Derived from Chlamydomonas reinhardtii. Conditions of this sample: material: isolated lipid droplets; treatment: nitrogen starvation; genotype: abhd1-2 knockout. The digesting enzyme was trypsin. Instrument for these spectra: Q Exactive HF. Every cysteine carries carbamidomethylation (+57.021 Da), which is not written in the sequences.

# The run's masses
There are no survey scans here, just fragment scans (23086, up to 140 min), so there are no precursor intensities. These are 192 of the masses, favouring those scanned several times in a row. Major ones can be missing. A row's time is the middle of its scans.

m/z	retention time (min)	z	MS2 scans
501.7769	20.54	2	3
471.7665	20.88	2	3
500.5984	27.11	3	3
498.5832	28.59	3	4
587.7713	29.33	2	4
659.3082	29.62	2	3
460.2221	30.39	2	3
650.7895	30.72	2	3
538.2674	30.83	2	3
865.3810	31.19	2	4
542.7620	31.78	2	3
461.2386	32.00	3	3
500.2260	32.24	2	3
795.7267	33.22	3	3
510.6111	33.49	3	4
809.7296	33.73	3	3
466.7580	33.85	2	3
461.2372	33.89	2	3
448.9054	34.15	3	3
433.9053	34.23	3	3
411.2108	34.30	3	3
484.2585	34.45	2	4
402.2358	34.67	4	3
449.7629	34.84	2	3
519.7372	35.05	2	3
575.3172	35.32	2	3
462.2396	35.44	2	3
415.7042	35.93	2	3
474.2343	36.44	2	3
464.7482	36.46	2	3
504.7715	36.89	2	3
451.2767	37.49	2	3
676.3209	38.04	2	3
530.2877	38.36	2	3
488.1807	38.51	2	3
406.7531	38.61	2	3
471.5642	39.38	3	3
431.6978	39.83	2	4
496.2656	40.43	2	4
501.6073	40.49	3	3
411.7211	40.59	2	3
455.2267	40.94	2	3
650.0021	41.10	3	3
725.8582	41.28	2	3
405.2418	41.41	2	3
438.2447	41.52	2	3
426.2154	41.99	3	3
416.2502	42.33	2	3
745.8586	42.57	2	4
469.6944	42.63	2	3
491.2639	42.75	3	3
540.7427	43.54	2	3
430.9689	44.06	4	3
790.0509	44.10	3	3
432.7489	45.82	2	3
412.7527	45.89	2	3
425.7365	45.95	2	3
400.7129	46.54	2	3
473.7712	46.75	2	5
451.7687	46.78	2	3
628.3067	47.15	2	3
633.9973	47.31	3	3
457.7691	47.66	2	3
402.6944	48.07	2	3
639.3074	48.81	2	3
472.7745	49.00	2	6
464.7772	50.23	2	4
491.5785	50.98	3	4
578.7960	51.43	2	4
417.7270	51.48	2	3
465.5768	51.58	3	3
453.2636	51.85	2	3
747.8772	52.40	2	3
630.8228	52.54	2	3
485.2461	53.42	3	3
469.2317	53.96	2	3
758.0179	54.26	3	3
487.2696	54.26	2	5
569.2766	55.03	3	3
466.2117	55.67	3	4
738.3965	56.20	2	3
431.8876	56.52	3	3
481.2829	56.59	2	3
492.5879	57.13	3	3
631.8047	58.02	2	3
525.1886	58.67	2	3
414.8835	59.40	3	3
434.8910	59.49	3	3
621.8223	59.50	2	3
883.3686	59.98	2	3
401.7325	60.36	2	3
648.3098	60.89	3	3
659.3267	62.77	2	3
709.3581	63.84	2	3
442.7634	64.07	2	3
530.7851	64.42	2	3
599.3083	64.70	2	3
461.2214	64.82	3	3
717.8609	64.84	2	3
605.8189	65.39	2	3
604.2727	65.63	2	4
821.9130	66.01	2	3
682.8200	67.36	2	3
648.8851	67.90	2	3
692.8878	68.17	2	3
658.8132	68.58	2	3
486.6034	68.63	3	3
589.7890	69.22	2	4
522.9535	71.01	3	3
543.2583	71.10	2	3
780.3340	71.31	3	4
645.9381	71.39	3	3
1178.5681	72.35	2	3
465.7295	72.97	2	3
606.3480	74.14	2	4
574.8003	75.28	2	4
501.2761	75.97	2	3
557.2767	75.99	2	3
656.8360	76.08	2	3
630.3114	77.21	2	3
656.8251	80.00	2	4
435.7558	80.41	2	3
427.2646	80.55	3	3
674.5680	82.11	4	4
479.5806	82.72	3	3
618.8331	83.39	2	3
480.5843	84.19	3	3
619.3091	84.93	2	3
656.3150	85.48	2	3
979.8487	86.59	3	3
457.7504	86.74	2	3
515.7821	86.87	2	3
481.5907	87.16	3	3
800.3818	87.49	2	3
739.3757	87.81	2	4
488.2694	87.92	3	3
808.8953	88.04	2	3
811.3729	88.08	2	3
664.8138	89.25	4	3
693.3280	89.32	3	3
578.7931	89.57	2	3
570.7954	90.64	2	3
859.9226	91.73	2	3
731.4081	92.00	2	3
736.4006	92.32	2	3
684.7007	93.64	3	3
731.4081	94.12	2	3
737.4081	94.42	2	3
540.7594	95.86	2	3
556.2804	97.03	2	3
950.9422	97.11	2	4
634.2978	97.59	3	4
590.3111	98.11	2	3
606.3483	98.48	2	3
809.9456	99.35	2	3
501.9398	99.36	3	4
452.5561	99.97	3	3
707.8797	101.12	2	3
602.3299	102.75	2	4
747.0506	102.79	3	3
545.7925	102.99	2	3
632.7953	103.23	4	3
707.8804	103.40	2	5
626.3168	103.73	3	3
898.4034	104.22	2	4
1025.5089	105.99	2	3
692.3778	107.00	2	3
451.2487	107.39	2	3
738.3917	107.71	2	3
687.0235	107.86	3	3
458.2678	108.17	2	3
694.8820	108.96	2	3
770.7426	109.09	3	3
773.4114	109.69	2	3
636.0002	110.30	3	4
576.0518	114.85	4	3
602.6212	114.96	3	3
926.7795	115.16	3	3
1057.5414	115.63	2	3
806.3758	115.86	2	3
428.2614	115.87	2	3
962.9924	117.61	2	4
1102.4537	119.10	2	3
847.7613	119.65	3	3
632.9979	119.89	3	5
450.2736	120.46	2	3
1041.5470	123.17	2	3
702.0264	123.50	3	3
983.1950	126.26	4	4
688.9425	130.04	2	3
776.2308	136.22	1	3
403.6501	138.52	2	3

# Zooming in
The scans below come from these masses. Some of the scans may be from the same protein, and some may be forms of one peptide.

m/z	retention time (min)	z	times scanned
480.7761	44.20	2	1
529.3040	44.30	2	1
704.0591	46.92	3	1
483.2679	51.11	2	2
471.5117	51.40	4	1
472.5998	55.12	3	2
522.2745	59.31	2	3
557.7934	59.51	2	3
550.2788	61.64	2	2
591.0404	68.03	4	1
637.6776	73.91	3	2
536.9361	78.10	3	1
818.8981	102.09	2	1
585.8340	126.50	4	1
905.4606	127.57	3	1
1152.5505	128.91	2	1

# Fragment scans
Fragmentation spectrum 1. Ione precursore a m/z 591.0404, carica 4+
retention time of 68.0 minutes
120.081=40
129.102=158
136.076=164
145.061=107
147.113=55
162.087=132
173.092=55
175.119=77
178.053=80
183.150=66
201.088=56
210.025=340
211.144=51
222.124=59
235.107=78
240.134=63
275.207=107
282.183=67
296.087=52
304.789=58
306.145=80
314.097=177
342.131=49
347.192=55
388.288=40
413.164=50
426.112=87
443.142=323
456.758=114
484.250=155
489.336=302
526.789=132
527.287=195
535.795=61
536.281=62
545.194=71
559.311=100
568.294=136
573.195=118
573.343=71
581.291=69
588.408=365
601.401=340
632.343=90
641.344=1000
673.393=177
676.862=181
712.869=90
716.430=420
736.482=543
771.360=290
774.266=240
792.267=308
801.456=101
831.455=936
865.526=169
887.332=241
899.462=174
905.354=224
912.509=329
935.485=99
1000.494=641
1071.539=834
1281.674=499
Matches:
- AEETCLAYAAPLATKATDHAEK (confidence 90%)
From: Uncharacterized protein (CHLRE_09g405500v5, A0A2K3DF70)
Labelled peaks: 147.113 = y1, 347.192 = y3, 484.250 = y4, 162.087 = y4 3+, 771.360 = y7, 899.462 = y8, 1000.494 = y9, 1071.539 = y10, 536.281 = y10 2+, 1281.674 = y12, 641.344 = y12 2+, 676.862 = y13 2+, 201.088 = b2, 129.102 = y1-H2O, 632.343 = y12-H2O 2+, 413.164 = b4-H2O, 573.195 = b5-H2O, 173.092 = a2, 240.134 = internal-AAP, 282.183 = internal-APL, 306.145 = internal-AYA, 136.076 = imm(Y)

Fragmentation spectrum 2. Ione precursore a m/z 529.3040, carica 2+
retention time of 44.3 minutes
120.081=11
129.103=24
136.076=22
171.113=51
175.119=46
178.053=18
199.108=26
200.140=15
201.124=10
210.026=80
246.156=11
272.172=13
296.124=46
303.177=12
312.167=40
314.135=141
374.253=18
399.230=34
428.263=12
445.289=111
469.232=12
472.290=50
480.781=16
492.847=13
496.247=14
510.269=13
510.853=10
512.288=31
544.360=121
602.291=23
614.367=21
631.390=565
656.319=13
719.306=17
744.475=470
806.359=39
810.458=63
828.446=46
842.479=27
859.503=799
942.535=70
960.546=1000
Matches:
- PTDLSVAKAR (confidence 99%)
From: Uncharacterized protein (CHLRE_09g405500v5, A0A2K3DF70)
Labelled peaks: 175.119 = y1, 246.156 = y2, 374.253 = y3, 445.289 = y4, 544.360 = y5, 631.390 = y6, 744.475 = y7, 859.503 = y8, 960.546 = y9, 480.781 = y9 2+, 199.108 = b2, 314.135 = b3, 428.263 = y4-NH3, 614.367 = y6-NH3, 842.479 = y8-NH3, 942.535 = y9-H2O, 296.124 = b3-H2O, 496.247 = b5-H2O, 171.113 = a2, 200.140 = internal-AK, 201.124 = internal-LS

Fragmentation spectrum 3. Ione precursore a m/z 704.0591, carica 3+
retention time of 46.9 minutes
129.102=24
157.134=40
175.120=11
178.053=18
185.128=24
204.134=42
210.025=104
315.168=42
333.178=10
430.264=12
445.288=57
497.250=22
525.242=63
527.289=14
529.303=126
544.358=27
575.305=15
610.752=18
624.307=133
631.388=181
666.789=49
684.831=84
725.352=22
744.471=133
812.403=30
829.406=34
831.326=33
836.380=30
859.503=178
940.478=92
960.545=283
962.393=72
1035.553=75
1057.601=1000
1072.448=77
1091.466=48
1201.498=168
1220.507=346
Compared with scan 2, this peptide measures about 1052.56 Da heavier. Shared peaks include that scan's y1, y4, y5, y6, y7, y8 and y9.
Matches:
- STAQHVTSKLPTDLSVAKAR (confidence 99%)
From: Uncharacterized protein (CHLRE_09g405500v5, A0A2K3DF70)
Labelled peaks: 175.120 = y1, 445.288 = y4, 544.358 = y5, 631.388 = y6, 744.471 = y7, 859.503 = y8, 960.545 = y9, 1057.601 = y10, 529.303 = y10 2+, 525.242 = b5, 624.307 = b6, 725.352 = b7, 812.403 = b8, 940.478 = b9, 527.289 = b10 2+, 1035.553 = b10-H2O, 497.250 = a5, 430.264 = internal-TSKL

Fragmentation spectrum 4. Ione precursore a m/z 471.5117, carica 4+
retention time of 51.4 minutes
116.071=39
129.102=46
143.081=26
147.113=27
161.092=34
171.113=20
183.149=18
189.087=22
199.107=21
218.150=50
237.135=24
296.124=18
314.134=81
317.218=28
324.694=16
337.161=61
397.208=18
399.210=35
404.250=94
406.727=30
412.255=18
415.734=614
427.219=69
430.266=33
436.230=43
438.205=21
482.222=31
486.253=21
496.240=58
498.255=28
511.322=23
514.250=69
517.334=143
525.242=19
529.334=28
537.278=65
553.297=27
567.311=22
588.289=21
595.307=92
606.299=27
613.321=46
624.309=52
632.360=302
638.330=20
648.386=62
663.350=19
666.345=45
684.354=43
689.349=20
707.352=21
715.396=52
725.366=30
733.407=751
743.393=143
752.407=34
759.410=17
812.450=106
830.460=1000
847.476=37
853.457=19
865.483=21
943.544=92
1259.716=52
Relative to scan 3, the neutral mass is about 227.14 Da lighter. Shared peaks include that scan's b5 and b6. Moved by the same mass: that scan's y4 to 218.150 (y2 here), y5 to 317.218 (y3 here), y6 to 404.250 (y4 here), y7 to 517.334 (y5 here), y8 to 632.360 (y6 here).
Matches:
- STAQHVTSKLPTDLSVAK (confidence 99%)
From: Uncharacterized protein (CHLRE_09g405500v5, A0A2K3DF70)
Labelled peaks: 147.113 = y1, 218.150 = y2, 317.218 = y3, 404.250 = y4, 517.334 = y5, 632.360 = y6, 733.407 = y7, 830.460 = y8, 415.734 = y8 2+, 943.544 = y9, 1259.716 = y12, 812.450 = y15 2+, 189.087 = b2, 525.242 = b5, 624.309 = b6, 129.102 = y1-H2O, 715.396 = y7-H2O, 406.727 = y8-H2O 2+, 606.299 = b6-H2O, 707.352 = b7-H2O, 161.092 = a2, 171.113 = internal-VA, 199.107 = internal-PT, 237.135 = internal-HV, 296.124 = internal-PTD-H2O, 314.134 = internal-PTD, 337.161 = internal-AQH, 427.219 = internal-LPTD, 430.266 = internal-TSKL, 436.230 = internal-AQHV, 438.205 = internal-TAQH, 514.250 = internal-PTDLS, 613.321 = internal-PTDLSV

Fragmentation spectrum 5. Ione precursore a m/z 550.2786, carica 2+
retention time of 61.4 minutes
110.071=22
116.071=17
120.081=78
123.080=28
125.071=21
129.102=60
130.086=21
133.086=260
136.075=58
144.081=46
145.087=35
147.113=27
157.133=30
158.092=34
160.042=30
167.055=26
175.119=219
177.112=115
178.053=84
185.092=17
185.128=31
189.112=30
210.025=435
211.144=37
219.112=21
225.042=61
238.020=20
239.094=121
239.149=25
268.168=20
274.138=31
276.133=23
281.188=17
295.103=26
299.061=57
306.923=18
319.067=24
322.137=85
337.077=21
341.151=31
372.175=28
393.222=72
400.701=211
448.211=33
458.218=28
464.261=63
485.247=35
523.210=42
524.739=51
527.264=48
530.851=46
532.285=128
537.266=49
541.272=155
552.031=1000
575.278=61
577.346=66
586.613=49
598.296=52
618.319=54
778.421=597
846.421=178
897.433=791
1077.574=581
Matches:
- LADSNIAAFR and a sodium ion in place of a proton (+21.982 Da), position not fixed by the fragments (confidence 90%)
From: Uncharacterized protein (CHLRE_09g405500v5, A0A2K3DF70)
Labelled peaks: 175.119 = y1, 393.222 = y3, 464.261 = y4, 577.346 = y5, 778.421 = y7, 458.218 = y8 2+, 185.128 = b2, 322.137 = b3, 523.210 = b5, 158.092 = y1-NH3, 157.133 = a2, 541.272 = parent-H2O 2+, 120.081 = imm(F)

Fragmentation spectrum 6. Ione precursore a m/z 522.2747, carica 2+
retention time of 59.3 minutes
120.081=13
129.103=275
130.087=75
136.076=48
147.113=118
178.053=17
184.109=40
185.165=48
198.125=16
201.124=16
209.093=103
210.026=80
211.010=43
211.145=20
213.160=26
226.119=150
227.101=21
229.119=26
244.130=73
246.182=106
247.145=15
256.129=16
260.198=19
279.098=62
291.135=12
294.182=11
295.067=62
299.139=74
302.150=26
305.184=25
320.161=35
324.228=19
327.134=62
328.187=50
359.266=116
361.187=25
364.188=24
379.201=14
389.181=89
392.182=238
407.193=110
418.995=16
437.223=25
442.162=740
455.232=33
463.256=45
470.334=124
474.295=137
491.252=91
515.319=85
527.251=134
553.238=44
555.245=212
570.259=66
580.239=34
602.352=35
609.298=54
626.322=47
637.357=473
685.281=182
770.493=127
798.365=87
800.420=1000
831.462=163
Matches:
- DKYYDLVK (confidence 99%)
From: Uncharacterized protein (CHLRE_09g405500v5, A0A2K3DF70)
Labelled peaks: 147.113 = y1, 246.182 = y2, 359.266 = y3, 474.295 = y4, 637.357 = y5, 800.420 = y6, 244.130 = b2, 407.193 = b3, 570.259 = b4, 685.281 = b5, 798.365 = b6, 129.103 = y1-H2O, 130.087 = y1-NH3, 226.119 = b2-H2O, 227.101 = b2-NH3, 389.181 = b3-H2O, 379.201 = a3, 185.165 = internal-LV-CO, 201.124 = internal-DL-CO, 213.160 = internal-LV, 229.119 = internal-DL, 279.098 = internal-YD, 299.139 = internal-YY-CO, 327.134 = internal-YY, 328.187 = internal-DLV, 392.182 = internal-YDL, 442.162 = internal-YYD, 455.232 = internal-KYY, 491.252 = internal-YDLV, 555.245 = internal-YYDL, 136.076 = imm(Y)

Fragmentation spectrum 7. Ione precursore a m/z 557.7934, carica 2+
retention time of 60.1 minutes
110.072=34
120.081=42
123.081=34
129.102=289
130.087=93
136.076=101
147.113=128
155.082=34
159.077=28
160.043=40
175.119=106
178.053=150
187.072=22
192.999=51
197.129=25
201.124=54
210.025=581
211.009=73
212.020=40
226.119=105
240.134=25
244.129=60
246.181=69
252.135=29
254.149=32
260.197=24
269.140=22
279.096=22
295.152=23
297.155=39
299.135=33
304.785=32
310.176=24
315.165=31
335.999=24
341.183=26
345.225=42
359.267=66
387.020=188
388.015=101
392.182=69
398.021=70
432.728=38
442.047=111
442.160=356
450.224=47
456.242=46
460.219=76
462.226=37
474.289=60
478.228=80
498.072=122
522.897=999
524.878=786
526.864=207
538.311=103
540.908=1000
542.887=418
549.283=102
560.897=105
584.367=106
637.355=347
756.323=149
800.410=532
Compared with scan 6, this peptide measures about 71.04 Da heavier. Recurring here: that scan's y1, y2, y3, y4, y5 and y6. Shifted by that mass: scan 6's b2 to 315.165 (b3 here), b3 to 478.228 (b4 here), b5 to 756.323 (b6 here).
Matches:
- ADKYYDLVK (confidence 99%)
From: Uncharacterized protein (CHLRE_09g405500v5, A0A2K3DF70)
Labelled peaks: 147.113 = y1, 246.181 = y2, 359.267 = y3, 474.289 = y4, 637.355 = y5, 800.410 = y6, 187.072 = b2, 315.165 = b3, 478.228 = b4, 756.323 = b6, 129.102 = y1-H2O, 130.087 = y1-NH3, 310.176 = y5-H2O 2+, 456.242 = y7-NH3 2+, 297.155 = b3-H2O, 460.219 = b4-H2O, 159.077 = a2, 549.283 = parent-NH3 2+, 392.182 = internal-YDL, 442.160 = internal-YYD, 136.076 = imm(Y)

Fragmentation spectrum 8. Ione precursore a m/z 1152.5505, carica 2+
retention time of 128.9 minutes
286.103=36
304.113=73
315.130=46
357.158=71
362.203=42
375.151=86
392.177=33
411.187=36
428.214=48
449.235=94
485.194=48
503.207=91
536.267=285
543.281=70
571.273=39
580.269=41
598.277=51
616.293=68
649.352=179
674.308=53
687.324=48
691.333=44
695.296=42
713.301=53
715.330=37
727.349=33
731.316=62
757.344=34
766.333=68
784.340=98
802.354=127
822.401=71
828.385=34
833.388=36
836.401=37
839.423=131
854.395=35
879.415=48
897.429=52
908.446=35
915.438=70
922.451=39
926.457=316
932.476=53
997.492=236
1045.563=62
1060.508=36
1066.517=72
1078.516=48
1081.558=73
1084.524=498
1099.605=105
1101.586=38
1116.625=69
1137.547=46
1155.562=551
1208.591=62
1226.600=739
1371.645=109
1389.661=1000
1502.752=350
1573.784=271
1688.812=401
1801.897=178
Matches:
- STDAQLDALYAASASW[+3.9949]LSSSQK (confidence 90%)
From: Uncharacterized protein (CHLRE_09g405500v5, A0A2K3DF70)
Labelled peaks: 362.203 = y3, 449.235 = y4, 536.267 = y5, 649.352 = y6, 839.423 = y7, 926.457 = y8, 997.492 = y9, 1084.524 = y10, 1155.562 = y11, 1226.600 = y12, 1389.661 = y13, 1502.752 = y14, 1573.784 = y15, 1688.812 = y16, 1801.897 = y17, 304.113 = b3, 375.151 = b4, 503.207 = b5, 616.293 = b6, 731.316 = b7, 802.354 = b8, 915.438 = b9, 822.401 = y7-NH3, 908.446 = y8-H2O, 1066.517 = y10-H2O, 1137.547 = y11-H2O, 1208.591 = y12-H2O, 1371.645 = y13-H2O, 836.401 = y16-NH3 2+, 286.103 = b3-H2O, 485.194 = b5-H2O, 598.277 = b6-H2O, 784.340 = b8-H2O, 897.429 = b9-H2O, 315.130 = internal-DAQ, 428.214 = internal-DAQL

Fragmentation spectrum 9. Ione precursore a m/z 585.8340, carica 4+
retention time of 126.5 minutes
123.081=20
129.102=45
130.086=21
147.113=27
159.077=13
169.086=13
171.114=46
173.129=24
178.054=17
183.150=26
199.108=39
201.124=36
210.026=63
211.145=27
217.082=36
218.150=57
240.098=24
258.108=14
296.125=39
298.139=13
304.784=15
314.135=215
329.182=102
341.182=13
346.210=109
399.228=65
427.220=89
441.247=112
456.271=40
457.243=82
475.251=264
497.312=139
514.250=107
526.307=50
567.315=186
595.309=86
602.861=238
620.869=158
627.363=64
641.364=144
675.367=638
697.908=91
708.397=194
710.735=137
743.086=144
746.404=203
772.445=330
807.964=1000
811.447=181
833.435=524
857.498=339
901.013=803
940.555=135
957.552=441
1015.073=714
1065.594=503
Matches:
- LPTDLSVAKARELLSASLEQAK (confidence 99%)
From: Uncharacterized protein (CHLRE_09g405500v5, A0A2K3DF70)
Labelled peaks: 147.113 = y1, 218.150 = y2, 346.210 = y3, 475.251 = y4, 675.367 = y6, 746.404 = y7, 833.435 = y8, 708.397 = y13 2+, 772.445 = y14 2+, 807.964 = y15 2+, 857.498 = y16 2+, 901.013 = y17 2+, 957.552 = y18 2+, 1015.073 = y19 2+, 1065.594 = y20 2+, 710.735 = y20 3+, 743.086 = y21 3+, 211.145 = b2, 427.220 = b4, 641.364 = b12 2+, 697.908 = b13 2+, 129.102 = y1-H2O, 130.086 = y1-NH3, 201.124 = y2-NH3, 329.182 = y3-NH3, 457.243 = y4-H2O, 183.150 = a2, 159.077 = internal-SA, 171.114 = internal-VA, 199.108 = internal-PT, 217.082 = internal-TD, 240.098 = internal-EQ-H2O, 258.108 = internal-EQ, 296.125 = internal-PTD-H2O, 314.135 = internal-PTD, 514.250 = internal-PTDLS

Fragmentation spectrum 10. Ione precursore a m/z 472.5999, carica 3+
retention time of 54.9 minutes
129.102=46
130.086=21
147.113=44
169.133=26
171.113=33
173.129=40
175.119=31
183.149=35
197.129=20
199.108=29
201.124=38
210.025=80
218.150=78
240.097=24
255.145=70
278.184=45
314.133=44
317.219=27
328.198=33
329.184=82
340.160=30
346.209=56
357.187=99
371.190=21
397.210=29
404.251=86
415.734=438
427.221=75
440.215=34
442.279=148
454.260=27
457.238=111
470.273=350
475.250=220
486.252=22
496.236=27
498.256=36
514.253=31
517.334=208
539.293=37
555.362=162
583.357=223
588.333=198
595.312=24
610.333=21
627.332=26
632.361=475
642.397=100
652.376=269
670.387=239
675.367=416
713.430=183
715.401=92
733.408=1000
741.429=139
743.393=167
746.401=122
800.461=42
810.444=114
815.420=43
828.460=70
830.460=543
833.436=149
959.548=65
Against scan 9, the neutral mass is about 924.53 Da lighter. The peaks in common include scan 9's y1, y2, y3, y4, y6, y7 and y8.
Matches:
- ARELLSASLEQAK (confidence 99%)
From: Uncharacterized protein (CHLRE_09g405500v5, A0A2K3DF70)
Labelled peaks: 147.113 = y1, 218.150 = y2, 346.209 = y3, 475.250 = y4, 588.333 = y5, 675.367 = y6, 746.401 = y7, 833.436 = y8, 357.187 = b3, 470.273 = b4, 583.357 = b5, 670.387 = b6, 741.429 = b7, 828.460 = b8, 129.102 = y1-H2O, 130.086 = y1-NH3, 201.124 = y2-NH3, 328.198 = y3-H2O, 329.184 = y3-NH3, 457.238 = y4-H2O, 815.420 = y8-H2O, 340.160 = b3-NH3, 652.376 = b6-H2O, 810.444 = b8-H2O, 442.279 = a4, 555.362 = a5, 642.397 = a6, 713.430 = a7, 800.461 = a8, 371.190 = internal-LEQ

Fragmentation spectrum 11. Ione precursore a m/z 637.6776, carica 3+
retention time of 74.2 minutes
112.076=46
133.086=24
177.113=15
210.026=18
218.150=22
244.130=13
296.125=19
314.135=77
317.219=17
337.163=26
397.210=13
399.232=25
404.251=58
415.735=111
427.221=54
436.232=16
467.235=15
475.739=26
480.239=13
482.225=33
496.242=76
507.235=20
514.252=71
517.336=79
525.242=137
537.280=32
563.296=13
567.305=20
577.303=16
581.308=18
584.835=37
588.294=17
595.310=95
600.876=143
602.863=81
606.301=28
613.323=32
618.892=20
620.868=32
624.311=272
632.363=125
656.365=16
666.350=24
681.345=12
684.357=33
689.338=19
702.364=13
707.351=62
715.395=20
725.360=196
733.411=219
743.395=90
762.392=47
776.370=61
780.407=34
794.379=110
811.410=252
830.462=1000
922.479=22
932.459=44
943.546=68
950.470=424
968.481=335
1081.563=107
Matches: no peptide assigned

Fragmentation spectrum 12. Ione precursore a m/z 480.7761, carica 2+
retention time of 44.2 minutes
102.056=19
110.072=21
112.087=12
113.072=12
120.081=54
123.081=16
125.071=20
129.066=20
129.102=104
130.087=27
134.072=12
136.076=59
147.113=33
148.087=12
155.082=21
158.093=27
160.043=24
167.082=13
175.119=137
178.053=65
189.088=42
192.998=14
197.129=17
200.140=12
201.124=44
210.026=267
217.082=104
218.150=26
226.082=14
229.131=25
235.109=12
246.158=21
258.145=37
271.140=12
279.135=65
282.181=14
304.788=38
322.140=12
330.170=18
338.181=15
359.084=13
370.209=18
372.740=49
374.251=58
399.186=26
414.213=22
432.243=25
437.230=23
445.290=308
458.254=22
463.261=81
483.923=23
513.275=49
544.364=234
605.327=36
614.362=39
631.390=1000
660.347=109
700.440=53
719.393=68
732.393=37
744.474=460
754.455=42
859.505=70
Compared with scan 2, the neutral mass is about 97.06 Da lighter. Shared peaks include scan 2's y1, y2, y3, y4, y5, y6, y7 and y8. Shifted by that mass: scan 2's b3 to 217.082 (b2 here).
Matches:
- TDLSVAKAR (confidence 99%)
From: Uncharacterized protein (CHLRE_09g405500v5, A0A2K3DF70)
Labelled peaks: 175.119 = y1, 246.158 = y2, 374.251 = y3, 445.290 = y4, 544.364 = y5, 631.390 = y6, 744.474 = y7, 372.740 = y7 2+, 859.505 = y8, 217.082 = b2, 330.170 = b3, 158.093 = y1-NH3, 229.131 = y2-NH3, 614.362 = y6-NH3, 399.186 = b4-H2O, 189.088 = a2, 200.140 = internal-AK, 201.124 = internal-LS, 258.145 = internal-SVA, 112.087 = imm(R-NH3)

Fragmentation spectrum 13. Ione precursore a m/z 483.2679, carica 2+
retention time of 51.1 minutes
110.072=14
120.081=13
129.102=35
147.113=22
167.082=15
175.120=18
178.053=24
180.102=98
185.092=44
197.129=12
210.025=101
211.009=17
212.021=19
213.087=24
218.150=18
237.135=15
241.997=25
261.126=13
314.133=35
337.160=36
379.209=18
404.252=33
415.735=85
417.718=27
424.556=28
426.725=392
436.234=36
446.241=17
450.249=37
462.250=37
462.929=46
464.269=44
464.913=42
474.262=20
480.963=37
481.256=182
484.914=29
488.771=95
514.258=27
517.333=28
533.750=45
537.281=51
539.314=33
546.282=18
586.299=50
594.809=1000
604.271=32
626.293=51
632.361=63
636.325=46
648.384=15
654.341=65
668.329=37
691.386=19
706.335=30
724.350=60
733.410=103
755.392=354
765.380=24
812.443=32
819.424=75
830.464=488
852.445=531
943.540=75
Against scan 4, the neutral mass is about 917.50 Da lighter. Shared peaks include that scan's y1, y2, y4 and y5.
Matches:
- LPTDLSVAK + a sodium ion in place of a proton (+21.982 Da) (site open) (confidence 90%)
From: Uncharacterized protein (CHLRE_09g405500v5, A0A2K3DF70)
Labelled peaks: 147.113 = y1, 218.150 = y2, 404.252 = y4, 517.333 = y5, 654.341 = y6, 755.392 = y7, 852.445 = y8, 426.725 = y8 2+, 819.424 = b8, 129.102 = y1-H2O, 417.718 = y8-H2O 2+, 474.262 = parent-H2O 2+

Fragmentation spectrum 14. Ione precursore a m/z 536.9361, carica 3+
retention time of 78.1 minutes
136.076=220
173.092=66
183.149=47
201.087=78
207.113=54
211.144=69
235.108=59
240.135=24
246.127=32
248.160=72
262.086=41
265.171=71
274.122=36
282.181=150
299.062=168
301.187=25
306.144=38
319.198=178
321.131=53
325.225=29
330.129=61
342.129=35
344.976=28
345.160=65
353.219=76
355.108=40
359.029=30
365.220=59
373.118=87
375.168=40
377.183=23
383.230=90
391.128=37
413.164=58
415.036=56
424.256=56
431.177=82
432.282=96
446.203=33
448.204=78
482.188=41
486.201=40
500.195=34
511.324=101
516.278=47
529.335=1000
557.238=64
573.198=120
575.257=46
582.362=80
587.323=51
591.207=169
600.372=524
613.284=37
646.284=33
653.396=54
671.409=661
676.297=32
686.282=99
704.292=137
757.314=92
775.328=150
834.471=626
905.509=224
Relative to scan 1, the neutral mass is about 752.35 Da lighter. The peaks in common include scan 1's b2. Shifted by that mass, divided by the ion's charge: scan 1's y10 to 319.198 (y3 here), y12 to 529.335 (y5 here), y12 2+ to 265.171 (y5 2+ here).
Matches:
- AEETCLAYAAPLATK (confidence 99%)
From: Uncharacterized protein (CHLRE_09g405500v5, A0A2K3DF70)
Labelled peaks: 248.160 = y2, 319.198 = y3, 432.282 = y4, 529.335 = y5, 265.171 = y5 2+, 600.372 = y6, 671.409 = y7, 834.471 = y8, 905.509 = y9, 201.087 = b2, 330.129 = b3, 431.177 = b4, 591.207 = b5, 704.292 = b6, 775.328 = b7, 301.187 = y3-H2O, 511.324 = y5-H2O, 582.362 = y6-H2O, 653.396 = y7-H2O, 413.164 = b4-H2O, 573.198 = b5-H2O, 686.282 = b6-H2O, 757.314 = b7-H2O, 173.092 = a2, 676.297 = a6, 183.149 = internal-PL-CO, 207.113 = internal-AY-CO, 211.144 = internal-PL, 235.108 = internal-AY, 240.135 = internal-AAP, 246.127 = internal-CL-CO, 262.086 = internal-TC, 274.122 = internal-CL, 282.181 = internal-APL, 306.144 = internal-AYA, 345.160 = internal-CLA, 353.219 = internal-AAPL, 373.118 = internal-ETC-H2O, 375.168 = internal-TCL, 377.183 = internal-AYAA, 383.230 = internal-PLAT, 391.128 = internal-ETC, 136.076 = imm(Y)

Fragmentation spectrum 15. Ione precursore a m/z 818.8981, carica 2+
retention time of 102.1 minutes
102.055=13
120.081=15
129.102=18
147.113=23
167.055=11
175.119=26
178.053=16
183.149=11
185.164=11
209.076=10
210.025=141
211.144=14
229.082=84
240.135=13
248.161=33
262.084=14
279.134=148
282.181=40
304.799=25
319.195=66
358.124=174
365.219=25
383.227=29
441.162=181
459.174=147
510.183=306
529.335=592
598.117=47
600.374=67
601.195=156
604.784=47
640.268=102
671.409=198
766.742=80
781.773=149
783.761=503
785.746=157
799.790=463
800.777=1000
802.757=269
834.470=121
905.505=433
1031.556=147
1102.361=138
Against scan 14, the neutral mass is about 28.00 Da heavier. The peaks in common include scan 14's y2, y3, y5, y6, y7, y8 and y9. Shifted by that mass: that scan's b2 to 229.082, b3 to 358.124, b4 to 459.174.
Matches:
- [+27.9949]-AEETCLAYAAPLATK (confidence 90%)
From: Uncharacterized protein (CHLRE_09g405500v5, A0A2K3DF70)
Labelled peaks: 147.113 = y1, 248.161 = y2, 319.195 = y3, 529.335 = y5, 600.374 = y6, 671.409 = y7, 834.470 = y8, 905.505 = y9, 229.082 = b2, 358.124 = b3, 459.174 = b4, 129.102 = y1-H2O, 441.162 = b4-H2O, 601.195 = b5-H2O, 240.135 = internal-AAP, 282.181 = internal-APL, 383.227 = internal-PLAT, 102.055 = imm(E)

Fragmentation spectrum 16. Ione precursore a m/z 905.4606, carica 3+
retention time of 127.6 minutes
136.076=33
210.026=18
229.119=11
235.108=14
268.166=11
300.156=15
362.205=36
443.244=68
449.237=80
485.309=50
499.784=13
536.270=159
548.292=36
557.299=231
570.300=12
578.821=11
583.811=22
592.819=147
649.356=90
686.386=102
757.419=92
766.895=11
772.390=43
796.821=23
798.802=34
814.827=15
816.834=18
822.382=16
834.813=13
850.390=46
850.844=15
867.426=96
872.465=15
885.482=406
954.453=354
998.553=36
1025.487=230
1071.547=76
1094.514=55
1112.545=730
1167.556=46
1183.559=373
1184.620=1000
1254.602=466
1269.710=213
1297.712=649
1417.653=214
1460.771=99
Relative to scan 8, the neutral mass is about 410.27 Da heavier. Shared peaks include that scan's y3, y4, y5 and y6.
Matches:
- ILRSTDAQLDALYAASASW[+31.9898]LSSSQK (confidence 90%)
From: Uncharacterized protein (CHLRE_09g405500v5, A0A2K3DF70)
Labelled peaks: 362.205 = y3, 449.237 = y4, 536.270 = y5, 649.356 = y6, 867.426 = y7, 954.453 = y8, 1025.487 = y9, 1183.559 = y11, 1254.602 = y12, 1417.653 = y13, 686.386 = b6, 757.419 = b7, 885.482 = b8, 443.244 = b8 2+, 998.553 = b9, 499.784 = b9 2+, 557.299 = b10 2+, 1184.620 = b11, 592.819 = b11 2+, 1297.712 = b12, 1460.771 = b13, 850.390 = y7-NH3, 1094.514 = y10-H2O, 548.292 = b10-H2O 2+, 583.811 = b11-H2O 2+, 872.465 = b17-NH3 2+, 1269.710 = a12, 229.119 = internal-LD, 235.108 = internal-YA, 300.156 = internal-LDA, 136.076 = imm(Y)

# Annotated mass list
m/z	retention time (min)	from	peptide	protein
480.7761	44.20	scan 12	TDLSVAKAR	Uncharacterized protein (A0A2K3DF70)
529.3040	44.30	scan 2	PTDLSVAKAR	Uncharacterized protein (A0A2K3DF70)
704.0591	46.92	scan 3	STAQHVTSKLPTDLSVAKAR	Uncharacterized protein (A0A2K3DF70)
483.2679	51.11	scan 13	LPTDLSVAK, carrying a sodium ion in place of a proton (+21.982 Da) at an undetermined site	Uncharacterized protein (A0A2K3DF70)
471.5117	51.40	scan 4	STAQHVTSKLPTDLSVAK	Uncharacterized protein (A0A2K3DF70)
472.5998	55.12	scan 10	ARELLSASLEQAK	Uncharacterized protein (A0A2K3DF70)
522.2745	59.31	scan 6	DKYYDLVK	Uncharacterized protein (A0A2K3DF70)
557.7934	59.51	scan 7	ADKYYDLVK	Uncharacterized protein (A0A2K3DF70)
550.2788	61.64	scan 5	LADSNIAAFR with a sodium ion in place of a proton (+21.982 Da) (unlocalised)	Uncharacterized protein (A0A2K3DF70)
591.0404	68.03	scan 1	AEETCLAYAAPLATKATDHAEK	Uncharacterized protein (A0A2K3DF70)
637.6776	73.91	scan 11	unknown	-
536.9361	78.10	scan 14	AEETCLAYAAPLATK	Uncharacterized protein (A0A2K3DF70)
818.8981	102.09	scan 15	[+27.9949]-AEETCLAYAAPLATK	Uncharacterized protein (A0A2K3DF70)
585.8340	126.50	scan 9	LPTDLSVAKARELLSASLEQAK	Uncharacterized protein (A0A2K3DF70)
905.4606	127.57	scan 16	ILRSTDAQLDALYAASASW[+31.9898]LSSSQK	Uncharacterized protein (A0A2K3DF70)
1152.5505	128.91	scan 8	STDAQLDALYAASASW[+3.9949]LSSSQK	Uncharacterized protein (A0A2K3DF70)

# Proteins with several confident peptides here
- Scans 1, 2, 3, 4, 5, 6, 7, 8, 9, 10, 12, 13, 14, 15 and 16: 14 peptides of Uncharacterized protein (CHLRE_09g405500v5, A0A2K3DF70). These scans cover residues 51-107 and 110-149 of its 255 residues.